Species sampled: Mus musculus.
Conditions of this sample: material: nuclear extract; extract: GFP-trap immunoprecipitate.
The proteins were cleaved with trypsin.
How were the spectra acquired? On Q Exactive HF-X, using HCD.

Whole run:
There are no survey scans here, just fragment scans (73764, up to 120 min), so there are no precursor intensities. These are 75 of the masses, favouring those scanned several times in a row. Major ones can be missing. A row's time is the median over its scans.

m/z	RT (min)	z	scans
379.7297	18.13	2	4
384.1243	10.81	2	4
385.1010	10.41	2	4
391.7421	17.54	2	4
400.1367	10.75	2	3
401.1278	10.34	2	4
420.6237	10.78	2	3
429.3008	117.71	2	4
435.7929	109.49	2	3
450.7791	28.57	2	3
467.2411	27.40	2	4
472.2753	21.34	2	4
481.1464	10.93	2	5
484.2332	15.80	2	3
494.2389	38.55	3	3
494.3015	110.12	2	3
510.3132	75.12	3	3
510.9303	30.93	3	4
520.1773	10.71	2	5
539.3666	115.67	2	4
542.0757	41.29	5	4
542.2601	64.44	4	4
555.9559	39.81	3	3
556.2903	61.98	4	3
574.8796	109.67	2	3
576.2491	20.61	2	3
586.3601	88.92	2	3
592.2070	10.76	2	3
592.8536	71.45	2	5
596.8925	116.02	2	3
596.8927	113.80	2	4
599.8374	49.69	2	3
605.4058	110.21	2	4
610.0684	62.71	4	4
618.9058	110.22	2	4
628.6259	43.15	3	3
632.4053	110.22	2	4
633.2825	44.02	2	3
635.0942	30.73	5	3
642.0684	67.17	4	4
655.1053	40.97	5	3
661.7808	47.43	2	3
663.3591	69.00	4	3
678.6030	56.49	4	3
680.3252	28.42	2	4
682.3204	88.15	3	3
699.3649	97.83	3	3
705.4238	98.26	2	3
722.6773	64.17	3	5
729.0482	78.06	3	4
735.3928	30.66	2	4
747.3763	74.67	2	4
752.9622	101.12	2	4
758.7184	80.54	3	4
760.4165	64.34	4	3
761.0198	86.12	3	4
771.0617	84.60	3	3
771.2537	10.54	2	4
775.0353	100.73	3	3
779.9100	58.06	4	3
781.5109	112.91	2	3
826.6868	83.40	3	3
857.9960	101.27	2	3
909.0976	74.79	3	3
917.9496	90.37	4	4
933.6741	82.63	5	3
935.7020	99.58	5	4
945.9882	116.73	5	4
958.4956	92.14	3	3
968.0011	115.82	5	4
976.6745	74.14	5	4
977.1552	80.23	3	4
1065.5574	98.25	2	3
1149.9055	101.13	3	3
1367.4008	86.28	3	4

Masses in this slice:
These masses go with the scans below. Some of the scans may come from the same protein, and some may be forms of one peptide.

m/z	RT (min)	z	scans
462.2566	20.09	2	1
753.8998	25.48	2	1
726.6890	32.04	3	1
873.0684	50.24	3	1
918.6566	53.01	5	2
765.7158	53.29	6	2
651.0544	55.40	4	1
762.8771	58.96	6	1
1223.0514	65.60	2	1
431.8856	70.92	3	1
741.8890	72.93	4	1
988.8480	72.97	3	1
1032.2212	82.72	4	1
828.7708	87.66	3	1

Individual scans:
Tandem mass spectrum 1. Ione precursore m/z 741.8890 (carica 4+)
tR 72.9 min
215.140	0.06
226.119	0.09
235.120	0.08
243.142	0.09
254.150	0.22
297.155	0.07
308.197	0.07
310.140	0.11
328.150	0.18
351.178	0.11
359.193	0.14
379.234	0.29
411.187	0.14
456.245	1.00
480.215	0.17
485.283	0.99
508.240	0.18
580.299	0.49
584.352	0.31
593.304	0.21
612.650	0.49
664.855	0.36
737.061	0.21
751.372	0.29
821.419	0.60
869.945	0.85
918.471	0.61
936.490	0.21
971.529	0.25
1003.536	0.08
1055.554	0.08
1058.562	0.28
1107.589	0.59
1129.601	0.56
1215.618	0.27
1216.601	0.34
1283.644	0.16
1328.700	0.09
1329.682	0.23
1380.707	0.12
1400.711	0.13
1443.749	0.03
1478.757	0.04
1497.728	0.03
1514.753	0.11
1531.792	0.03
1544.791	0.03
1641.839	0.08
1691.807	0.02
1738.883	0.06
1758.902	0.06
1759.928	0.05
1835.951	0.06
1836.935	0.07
Candidates: {"ASLENVHPPIAPPPTDIPDRFIMPPDK": "probable, 90%"}
Peaks accounted for:
359.193	y3
456.245	y4
1003.536	y8
1215.618	y10
1328.700	y11
664.855	y11(2+)
1544.791	y13
1641.839	y14
821.419	y14(2+)
1738.883	y15
869.945	y15(2+)
580.299	y15(3+)
1835.951	y16
918.471	y16(2+)
612.650	y16(3+)
1107.589	y20(2+)
751.372	b7
1058.562	b10
1129.601	b11
254.150	b3-H2O
1400.711	b26-H2O(2+)
235.120	internal-HP
308.197	internal-PPI
310.140	internal-PPD
351.178	internal-NVH
379.234	internal-PPIA
411.187	internal-PPTD
508.240	internal-PPPTD

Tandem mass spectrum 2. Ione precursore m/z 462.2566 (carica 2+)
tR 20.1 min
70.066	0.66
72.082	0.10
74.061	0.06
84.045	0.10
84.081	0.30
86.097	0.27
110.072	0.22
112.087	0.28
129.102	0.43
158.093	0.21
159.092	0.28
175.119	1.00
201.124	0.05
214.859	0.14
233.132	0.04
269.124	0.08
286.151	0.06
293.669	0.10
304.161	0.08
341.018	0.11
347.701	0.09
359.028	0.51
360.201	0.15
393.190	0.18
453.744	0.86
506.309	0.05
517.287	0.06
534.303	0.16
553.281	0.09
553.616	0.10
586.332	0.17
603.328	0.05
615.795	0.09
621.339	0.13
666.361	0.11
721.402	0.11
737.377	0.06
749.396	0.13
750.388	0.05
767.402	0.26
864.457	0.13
Candidates: {"RTYLSQR": "secure, 99%"}
Peaks accounted for:
175.119	y1
666.361	y5
767.402	y6
534.303	b4
621.339	b5
749.396	b6
158.093	y1-NH3
286.151	y2-NH3
750.388	y6-NH3
517.287	b4-NH3
603.328	b5-H2O
506.309	a4
721.402	a6
453.744	p-NH3(2+)
201.124	internal-LS
74.061	imm T
84.045	imm Q-NH3
86.097	imm L/I
112.087	imm R-NH3

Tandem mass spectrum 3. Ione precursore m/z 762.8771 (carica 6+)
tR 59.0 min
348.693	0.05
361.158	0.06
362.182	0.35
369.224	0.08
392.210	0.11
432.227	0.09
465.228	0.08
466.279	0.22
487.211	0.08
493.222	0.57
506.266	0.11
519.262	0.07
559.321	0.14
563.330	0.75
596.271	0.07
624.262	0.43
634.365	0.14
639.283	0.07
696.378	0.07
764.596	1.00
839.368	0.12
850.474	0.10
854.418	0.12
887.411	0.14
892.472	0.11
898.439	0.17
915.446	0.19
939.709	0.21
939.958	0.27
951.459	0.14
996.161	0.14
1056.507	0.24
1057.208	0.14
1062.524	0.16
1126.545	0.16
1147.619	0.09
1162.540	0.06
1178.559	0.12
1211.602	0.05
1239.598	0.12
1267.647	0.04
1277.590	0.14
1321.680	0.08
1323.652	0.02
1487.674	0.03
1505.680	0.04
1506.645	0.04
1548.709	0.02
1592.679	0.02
Candidates: {"(-17.03)-QHIMMPPPPLQHVPHEHYNQPHEDIRAPPAELSMAPPPPR": "probable, 90%"}
Peaks accounted for:
369.224	y3
466.279	y4
563.330	y5
634.365	y6
850.474	y16(2+)
996.161	y26(3+)
362.182	b3
493.222	b4
624.262	b5
361.158	b6(2+)
465.228	a4
596.271	a5
Likely co-fragmented peptide: TGPMGHTYGFIDLDSHAEALR [z=3] - y5 559.321, y6 696.378, y8 898.439, y10 1126.545, b11 1162.540, b14 1505.680

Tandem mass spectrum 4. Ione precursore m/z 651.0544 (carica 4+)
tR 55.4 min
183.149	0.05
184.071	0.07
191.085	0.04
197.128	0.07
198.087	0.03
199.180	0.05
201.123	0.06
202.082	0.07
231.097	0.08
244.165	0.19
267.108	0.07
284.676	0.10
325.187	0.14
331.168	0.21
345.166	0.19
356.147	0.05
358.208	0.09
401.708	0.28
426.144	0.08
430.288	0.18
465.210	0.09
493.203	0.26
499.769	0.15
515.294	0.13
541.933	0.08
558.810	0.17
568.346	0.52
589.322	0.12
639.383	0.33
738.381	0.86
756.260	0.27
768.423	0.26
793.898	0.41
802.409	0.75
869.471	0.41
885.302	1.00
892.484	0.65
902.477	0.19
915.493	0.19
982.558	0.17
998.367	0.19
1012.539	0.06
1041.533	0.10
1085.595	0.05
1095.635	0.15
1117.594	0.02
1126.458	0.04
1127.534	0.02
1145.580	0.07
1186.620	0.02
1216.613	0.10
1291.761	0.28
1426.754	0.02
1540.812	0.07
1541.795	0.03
Candidates: {"(+42.01)-MDHTDNELQGTNSSGSLGGLDVRR": "probable, 90%"}
Peaks accounted for:
430.288	y3
515.294	y10(2+)
558.810	y11(2+)
738.381	y15(2+)
802.409	y16(2+)
426.144	b3
756.260	b6
885.302	b7
1186.620	y12-NH3
793.898	y16-NH3(2+)

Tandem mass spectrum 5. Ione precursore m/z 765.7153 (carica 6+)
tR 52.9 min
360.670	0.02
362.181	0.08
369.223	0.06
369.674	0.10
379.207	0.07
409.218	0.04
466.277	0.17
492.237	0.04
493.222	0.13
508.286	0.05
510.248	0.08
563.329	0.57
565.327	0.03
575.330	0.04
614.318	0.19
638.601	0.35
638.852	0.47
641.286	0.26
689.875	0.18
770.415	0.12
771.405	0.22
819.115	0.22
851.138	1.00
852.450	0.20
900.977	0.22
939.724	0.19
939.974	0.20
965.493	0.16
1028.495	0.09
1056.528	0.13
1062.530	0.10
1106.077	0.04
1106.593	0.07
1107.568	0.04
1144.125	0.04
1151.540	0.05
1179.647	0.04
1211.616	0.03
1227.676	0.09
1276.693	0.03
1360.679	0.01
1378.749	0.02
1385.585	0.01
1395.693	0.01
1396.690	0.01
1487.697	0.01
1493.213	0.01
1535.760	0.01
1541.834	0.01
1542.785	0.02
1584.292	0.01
Against scan 3, this peptide measures about 17.03 Da heavier. Recurring here: scan 3's y3, y4 and y5. Shifted by that mass, divided by the ion's charge: scan 3's b3 to 379.207, b4 to 510.248, b5 to 641.286, b6(2+) to 369.674.
Candidates: {"QHIMMPPPPLQHVPHEHYNQPHEDIRAPPAELSMAPPPPR": "probable, 90%"}
Peaks accounted for:
369.223	y3
466.277	y4
563.329	y5
1360.679	y24(2+)
1028.495	y27(3+)
379.207	b3
510.248	b4
641.286	b5
369.674	b6(2+)
362.181	b3-NH3
492.237	b4-H2O
493.222	b4-NH3
360.670	b6-H2O(2+)
1493.213	b25-H2O(2+)
575.330	internal-PLQHV

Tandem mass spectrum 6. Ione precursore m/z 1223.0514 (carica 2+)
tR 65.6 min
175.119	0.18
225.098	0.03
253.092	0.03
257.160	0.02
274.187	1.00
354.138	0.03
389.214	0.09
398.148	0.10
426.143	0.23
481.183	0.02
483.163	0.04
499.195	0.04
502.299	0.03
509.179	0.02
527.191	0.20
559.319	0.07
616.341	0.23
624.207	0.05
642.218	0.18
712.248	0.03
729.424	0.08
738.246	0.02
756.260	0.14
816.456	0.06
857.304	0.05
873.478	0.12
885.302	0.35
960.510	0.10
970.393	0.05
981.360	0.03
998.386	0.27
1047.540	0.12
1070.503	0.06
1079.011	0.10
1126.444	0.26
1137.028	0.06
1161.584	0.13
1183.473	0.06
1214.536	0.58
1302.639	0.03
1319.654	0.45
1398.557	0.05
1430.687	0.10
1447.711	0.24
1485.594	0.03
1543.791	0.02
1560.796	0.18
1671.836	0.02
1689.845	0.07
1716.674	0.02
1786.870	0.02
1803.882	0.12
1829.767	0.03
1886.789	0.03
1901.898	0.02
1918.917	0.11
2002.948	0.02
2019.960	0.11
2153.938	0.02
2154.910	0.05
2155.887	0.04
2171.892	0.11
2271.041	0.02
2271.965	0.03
Against scan 4, this peptide measures about 156.10 Da lighter. Shared peaks include that scan's b3, b6 and b7. Shifted by that mass: scan 4's y3 to 274.187 (y2 here).
Candidates: {"(+42.01)-MDHTDNELQGTNSSGSLGGLDVR": "secure, 99%"}
Peaks accounted for:
175.119	y1
274.187	y2
389.214	y3
502.299	y4
559.319	y5
616.341	y6
729.424	y7
816.456	y8
873.478	y9
960.510	y10
1047.540	y11
1161.584	y12
1319.654	y14
1447.711	y15
1560.796	y16
1689.845	y17
1803.882	y18
1918.917	y19
2019.960	y20
1079.011	y21(2+)
426.143	b3
527.191	b4
642.218	b5
756.260	b6
885.302	b7
998.386	b8
1126.444	b9
1183.473	b10
1398.557	b12
1485.594	b13
1716.674	b16
1829.767	b17
1886.789	b18
257.160	y2-NH3
1302.639	y14-NH3
1430.687	y15-NH3
1671.836	y17-H2O
1786.870	y18-NH3
1070.503	y21-NH3(2+)
509.179	b4-H2O
624.207	b5-H2O
738.246	b6-H2O
981.360	b8-NH3
398.148	a3
499.195	a4
857.304	a7
970.393	a8
1214.536	p-NH3(2+)
225.098	internal-DH-CO
253.092	internal-DH
354.138	internal-DHT

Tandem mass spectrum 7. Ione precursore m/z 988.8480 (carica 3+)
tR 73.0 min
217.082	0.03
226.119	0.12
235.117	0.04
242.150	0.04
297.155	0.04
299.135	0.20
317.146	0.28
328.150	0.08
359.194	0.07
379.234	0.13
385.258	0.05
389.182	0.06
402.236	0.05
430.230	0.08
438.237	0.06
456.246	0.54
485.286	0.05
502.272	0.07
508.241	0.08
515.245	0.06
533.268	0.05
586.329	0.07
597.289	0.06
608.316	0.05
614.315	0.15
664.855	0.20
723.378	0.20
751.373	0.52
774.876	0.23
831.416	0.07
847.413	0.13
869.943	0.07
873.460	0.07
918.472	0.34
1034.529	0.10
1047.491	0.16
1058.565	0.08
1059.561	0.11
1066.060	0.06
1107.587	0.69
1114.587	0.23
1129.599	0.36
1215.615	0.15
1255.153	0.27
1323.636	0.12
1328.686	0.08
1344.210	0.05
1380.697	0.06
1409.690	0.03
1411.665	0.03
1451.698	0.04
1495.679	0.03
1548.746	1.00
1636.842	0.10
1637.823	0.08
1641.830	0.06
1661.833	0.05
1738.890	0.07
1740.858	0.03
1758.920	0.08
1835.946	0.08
The same neutral mass as scan 1, in a different charge state and at about the same time. Shared peaks include scan 1's y11, y11(2+), y14, y15, y15(2+), y16, y16(2+) and y20(2+).
Candidates: {"ASLENVHPPIAPPPTDIPDRFIMPPDK": "secure, 99%"}
Peaks accounted for:
359.194	y3
456.246	y4
502.272	y8(2+)
1215.615	y10
608.316	y10(2+)
1328.686	y11
664.855	y11(2+)
1641.830	y14
1738.890	y15
869.943	y15(2+)
1835.946	y16
918.472	y16(2+)
1107.587	y20(2+)
515.245	b5
614.315	b6
751.373	b7
1058.565	b10
1129.599	b11
1636.842	b16
1059.561	b20(2+)
1255.153	b23(2+)
1409.690	b26(2+)
438.237	y4-H2O
597.289	b6-NH3
723.378	a7
217.082	internal-TD
235.117	internal-HP
379.234	internal-PPIA
508.241	internal-PPPTD
Likely co-fragmented peptide: STQIPQYLAEAGWTAEGR [z=2] - b3 317.146, b4 430.230, y5 533.268, y10 1047.491, y12 1323.636, y13 1451.698, y14 1548.746, y15 1661.833

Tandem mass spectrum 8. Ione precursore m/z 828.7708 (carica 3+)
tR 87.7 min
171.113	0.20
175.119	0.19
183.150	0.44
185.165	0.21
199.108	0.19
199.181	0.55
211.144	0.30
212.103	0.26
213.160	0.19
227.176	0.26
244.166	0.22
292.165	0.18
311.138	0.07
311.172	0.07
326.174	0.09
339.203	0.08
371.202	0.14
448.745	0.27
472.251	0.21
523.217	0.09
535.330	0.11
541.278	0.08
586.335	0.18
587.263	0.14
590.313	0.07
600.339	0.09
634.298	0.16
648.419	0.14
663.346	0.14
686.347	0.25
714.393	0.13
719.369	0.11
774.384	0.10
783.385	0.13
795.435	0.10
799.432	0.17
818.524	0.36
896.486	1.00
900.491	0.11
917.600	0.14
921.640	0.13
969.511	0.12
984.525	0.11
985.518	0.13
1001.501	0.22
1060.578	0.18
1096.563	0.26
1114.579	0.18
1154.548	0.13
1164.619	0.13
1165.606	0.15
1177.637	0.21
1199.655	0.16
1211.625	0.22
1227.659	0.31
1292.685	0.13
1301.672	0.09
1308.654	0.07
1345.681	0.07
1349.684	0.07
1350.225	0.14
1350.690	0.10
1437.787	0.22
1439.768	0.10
Candidates: no reliable match

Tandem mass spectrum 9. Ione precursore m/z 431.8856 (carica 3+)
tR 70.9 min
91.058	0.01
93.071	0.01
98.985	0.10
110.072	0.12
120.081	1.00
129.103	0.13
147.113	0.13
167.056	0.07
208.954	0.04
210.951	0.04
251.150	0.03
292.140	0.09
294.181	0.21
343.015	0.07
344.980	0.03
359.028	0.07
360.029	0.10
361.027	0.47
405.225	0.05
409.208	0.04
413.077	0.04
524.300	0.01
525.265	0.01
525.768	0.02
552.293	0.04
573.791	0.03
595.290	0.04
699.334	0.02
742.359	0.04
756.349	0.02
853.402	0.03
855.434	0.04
Candidates: {"FPGHLFWDFK": "secure, 99%"}
Peaks accounted for:
147.113	y1
294.181	y2
409.208	y3
595.290	y4
742.359	y5
855.434	y6
525.265	y8(2+)
573.791	y9(2+)
552.293	b5
129.103	y1-H2O
524.300	a5
251.150	internal-HL
292.140	internal-PGH
405.225	internal-PGHL
110.072	imm H
120.081	imm F

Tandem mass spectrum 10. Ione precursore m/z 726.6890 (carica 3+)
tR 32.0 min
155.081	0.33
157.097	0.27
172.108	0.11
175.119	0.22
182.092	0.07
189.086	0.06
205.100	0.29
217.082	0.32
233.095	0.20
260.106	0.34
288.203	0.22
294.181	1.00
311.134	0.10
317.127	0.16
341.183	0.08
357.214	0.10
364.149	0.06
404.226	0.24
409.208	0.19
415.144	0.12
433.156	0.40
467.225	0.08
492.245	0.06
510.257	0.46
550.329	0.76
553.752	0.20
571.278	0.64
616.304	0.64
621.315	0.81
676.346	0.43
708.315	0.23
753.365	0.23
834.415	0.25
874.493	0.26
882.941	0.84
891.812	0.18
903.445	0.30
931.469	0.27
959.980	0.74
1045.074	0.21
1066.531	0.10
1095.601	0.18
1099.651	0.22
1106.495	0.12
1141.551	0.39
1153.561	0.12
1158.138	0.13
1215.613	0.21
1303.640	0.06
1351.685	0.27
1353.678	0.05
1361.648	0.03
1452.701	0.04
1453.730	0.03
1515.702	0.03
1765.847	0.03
Candidates: {"MQGPPSQTPLPGPHHPDQTR": "secure, 99%"}
Peaks accounted for:
175.119	y1
404.226	y3
616.304	y5
753.365	y6
1141.551	y10
571.278	y10(2+)
1351.685	y12
676.346	y12(2+)
834.415	y15(2+)
882.941	y16(2+)
931.469	y17(2+)
621.315	y17(3+)
959.980	y18(2+)
260.106	b2
317.127	b3
708.315	b7-H2O
155.081	internal-GP

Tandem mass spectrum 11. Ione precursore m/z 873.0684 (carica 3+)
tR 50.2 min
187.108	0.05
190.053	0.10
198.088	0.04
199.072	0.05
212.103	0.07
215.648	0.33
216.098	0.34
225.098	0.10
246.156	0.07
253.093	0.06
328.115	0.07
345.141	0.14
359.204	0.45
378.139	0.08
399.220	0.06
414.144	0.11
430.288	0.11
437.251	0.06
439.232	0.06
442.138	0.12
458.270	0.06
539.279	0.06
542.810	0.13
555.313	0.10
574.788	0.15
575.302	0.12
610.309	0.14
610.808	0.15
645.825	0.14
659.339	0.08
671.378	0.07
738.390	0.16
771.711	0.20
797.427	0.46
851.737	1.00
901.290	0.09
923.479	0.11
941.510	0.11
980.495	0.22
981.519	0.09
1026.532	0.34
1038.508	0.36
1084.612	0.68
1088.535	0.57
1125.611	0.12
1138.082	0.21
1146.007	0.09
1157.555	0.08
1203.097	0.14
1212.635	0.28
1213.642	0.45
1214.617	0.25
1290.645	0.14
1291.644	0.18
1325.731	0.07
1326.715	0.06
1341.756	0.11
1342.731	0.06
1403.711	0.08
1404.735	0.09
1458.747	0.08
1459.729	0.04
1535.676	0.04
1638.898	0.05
Relative to scan 4, this peptide measures about 15.99 Da heavier. The peaks in common include that scan's y3 and y15(2+). Shifted by that mass: that scan's b3 to 442.138, b7 to 901.290.
Candidates: {"(+42.01)-M(+15.99)DHTDNELQGTNSSGSLGGLDVRR": "probable, 90%"}
Peaks accounted for:
430.288	y3
215.648	y3(2+)
659.339	y13(2+)
738.390	y15(2+)
923.479	y18(2+)
980.495	y19(2+)
1088.535	y21(2+)
771.711	y22(3+)
190.053	b1
442.138	b3
901.290	b7
378.139	b3-CH4SO
414.144	a3
851.737	p-CH4SO(3+)
Likely co-fragmented peptide: SVLHPPGSSSQAAAISVQTPQNVPSR [z=3] - b2 187.108, y3 359.204, b4 437.251, y4 458.270, y7 797.427, y9 1026.532, y11 1212.635, b14 1290.645

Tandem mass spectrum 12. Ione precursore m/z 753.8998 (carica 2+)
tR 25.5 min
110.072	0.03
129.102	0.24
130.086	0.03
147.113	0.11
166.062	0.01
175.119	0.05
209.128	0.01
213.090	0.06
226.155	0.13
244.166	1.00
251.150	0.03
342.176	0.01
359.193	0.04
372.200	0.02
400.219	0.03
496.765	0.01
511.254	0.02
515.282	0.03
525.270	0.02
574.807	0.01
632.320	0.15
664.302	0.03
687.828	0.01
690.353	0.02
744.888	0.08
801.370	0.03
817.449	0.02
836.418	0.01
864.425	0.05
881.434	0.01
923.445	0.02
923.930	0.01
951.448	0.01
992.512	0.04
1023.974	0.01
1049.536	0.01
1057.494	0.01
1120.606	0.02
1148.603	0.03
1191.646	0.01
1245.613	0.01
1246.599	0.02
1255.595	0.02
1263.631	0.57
Candidates: {"SQRYESLKGVDPK": "secure, 99%"}
Peaks accounted for:
147.113	y1
244.166	y2
359.193	y3
515.282	y5
372.200	b3
664.302	b5
864.425	b7
992.512	b8
496.765	b8(2+)
1049.536	b9
525.270	b9(2+)
1148.603	b10
574.807	b10(2+)
1263.631	b11
632.320	b11(2+)
129.102	y1-H2O
130.086	y1-NH3
226.155	y2-H2O
1245.613	b11-H2O
1246.599	b11-NH3
1120.606	a10
744.888	p-H2O(2+)
400.219	internal-KGVD

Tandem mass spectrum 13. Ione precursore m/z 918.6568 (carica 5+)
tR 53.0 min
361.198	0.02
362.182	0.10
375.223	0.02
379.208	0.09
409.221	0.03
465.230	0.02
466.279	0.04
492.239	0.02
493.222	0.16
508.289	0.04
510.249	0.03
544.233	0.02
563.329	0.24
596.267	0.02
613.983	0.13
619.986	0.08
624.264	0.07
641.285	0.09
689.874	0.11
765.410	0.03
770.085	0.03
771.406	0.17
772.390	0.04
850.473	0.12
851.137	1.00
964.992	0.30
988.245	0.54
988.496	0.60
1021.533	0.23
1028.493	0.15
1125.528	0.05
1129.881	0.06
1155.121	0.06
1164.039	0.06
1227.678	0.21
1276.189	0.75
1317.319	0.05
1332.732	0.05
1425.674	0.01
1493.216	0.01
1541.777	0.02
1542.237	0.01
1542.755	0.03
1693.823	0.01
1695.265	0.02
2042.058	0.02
Same neutral mass as scan 5, at another charge and at about the same time. Recurring here: scan 5's b3, b4, b5, y4, y5 and y27(3+).
Candidates: {"QHIMMPPPPLQHVPHEHYNQPHEDIRAPPAELSMAPPPPR": "uncertain, 60%", "other": "uncertain, 40%"}
Peaks accounted for:
466.279	y4
563.329	y5
765.410	y7
850.473	y16(2+)
1542.237	y27(2+)
1028.493	y27(3+)
379.208	b3
510.249	b4
641.285	b5
361.198	b3-H2O
362.182	b3-NH3
492.239	b4-H2O
493.222	b4-NH3
624.264	b5-NH3
1493.216	b25-H2O(2+)

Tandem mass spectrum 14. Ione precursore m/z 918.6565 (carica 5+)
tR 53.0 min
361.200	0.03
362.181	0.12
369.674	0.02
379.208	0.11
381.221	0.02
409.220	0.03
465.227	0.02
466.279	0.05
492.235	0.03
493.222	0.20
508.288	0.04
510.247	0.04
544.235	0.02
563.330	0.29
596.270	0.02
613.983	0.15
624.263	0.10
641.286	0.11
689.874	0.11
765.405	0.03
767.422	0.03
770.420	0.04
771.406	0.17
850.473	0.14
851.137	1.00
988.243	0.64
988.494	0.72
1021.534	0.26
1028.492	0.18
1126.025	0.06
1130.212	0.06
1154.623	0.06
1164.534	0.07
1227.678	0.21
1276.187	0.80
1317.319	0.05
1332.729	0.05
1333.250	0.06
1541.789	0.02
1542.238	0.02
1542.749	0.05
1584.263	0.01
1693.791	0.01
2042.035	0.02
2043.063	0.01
The same neutral mass as scan 5, in a different charge state and at about the same time. The peaks in common include that scan's b3, b4, b5, b6(2+), y4, y5 and y27(3+).
Candidates: {"QHIMMPPPPLQHVPHEHYNQPHEDIRAPPAELSMAPPPPR": "uncertain, 60%", "other": "uncertain, 40%"}
Peaks accounted for:
466.279	y4
563.330	y5
765.405	y7
850.473	y16(2+)
1542.238	y27(2+)
1028.492	y27(3+)
379.208	b3
510.247	b4
641.286	b5
369.674	b6(2+)
361.200	b3-H2O
362.181	b3-NH3
492.235	b4-H2O
493.222	b4-NH3
624.263	b5-NH3
1542.749	y27(2+) iso1

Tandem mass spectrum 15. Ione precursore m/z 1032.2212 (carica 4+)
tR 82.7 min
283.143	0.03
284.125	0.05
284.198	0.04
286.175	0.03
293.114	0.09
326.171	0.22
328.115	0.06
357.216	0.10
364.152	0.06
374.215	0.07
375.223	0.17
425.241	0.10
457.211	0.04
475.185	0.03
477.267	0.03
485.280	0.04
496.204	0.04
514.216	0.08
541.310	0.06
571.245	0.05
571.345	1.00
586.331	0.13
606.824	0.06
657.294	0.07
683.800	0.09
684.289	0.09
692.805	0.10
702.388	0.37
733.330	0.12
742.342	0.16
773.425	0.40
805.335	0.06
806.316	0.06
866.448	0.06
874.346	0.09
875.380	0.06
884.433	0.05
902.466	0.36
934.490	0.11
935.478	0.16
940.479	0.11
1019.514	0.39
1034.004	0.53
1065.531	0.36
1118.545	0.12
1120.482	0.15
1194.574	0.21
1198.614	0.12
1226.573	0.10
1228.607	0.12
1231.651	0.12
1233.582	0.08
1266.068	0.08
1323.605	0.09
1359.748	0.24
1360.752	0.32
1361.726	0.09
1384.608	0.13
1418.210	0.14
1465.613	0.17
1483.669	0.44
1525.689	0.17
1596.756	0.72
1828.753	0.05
Candidates: not identified

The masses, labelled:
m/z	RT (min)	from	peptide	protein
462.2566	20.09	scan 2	RTYLSQR	Cbll1
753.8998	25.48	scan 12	SQRYESLKGVDPK	Rpl29
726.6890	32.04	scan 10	MQGPPSQTPLPGPHHPDQTR	Cbll1
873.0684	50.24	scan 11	(+42.01)-M(+15.99)DHTDNELQGTNSSGSLGGLDVRR	Cbll1
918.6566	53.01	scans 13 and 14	QHIMMPPPPLQHVPHEHYNQPHEDIRAPPAELSMAPPPPR (uncertain)	Cbll1, if the peptide is right
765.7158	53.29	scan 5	QHIMMPPPPLQHVPHEHYNQPHEDIRAPPAELSMAPPPPR	Cbll1
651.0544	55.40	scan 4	(+42.01)-MDHTDNELQGTNSSGSLGGLDVRR	Cbll1
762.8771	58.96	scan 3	(-17.03)-QHIMMPPPPLQHVPHEHYNQPHEDIRAPPAELSMAPPPPR	Cbll1
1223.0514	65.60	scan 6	(+42.01)-MDHTDNELQGTNSSGSLGGLDVR	Cbll1
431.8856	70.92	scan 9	FPGHLFWDFK	Cbll1
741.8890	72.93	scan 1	ASLENVHPPIAPPPTDIPDRFIMPPDK	Cbll1
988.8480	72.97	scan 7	ASLENVHPPIAPPPTDIPDRFIMPPDK	Cbll1
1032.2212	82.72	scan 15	no label	-
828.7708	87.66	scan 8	no label	-

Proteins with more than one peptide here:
- Scans 1, 2, 3, 4, 5, 6, 7, 9, 10 and 11: 7 peptides of E3 ubiquitin-protein ligase Hakai (Cbll1, Q9JIY2). These scans cover residues 1-24, 85-94, 174-180, 200-226, 236-275 and 466-485 of its 491 residues. Scans 13 and 14 may belong here too.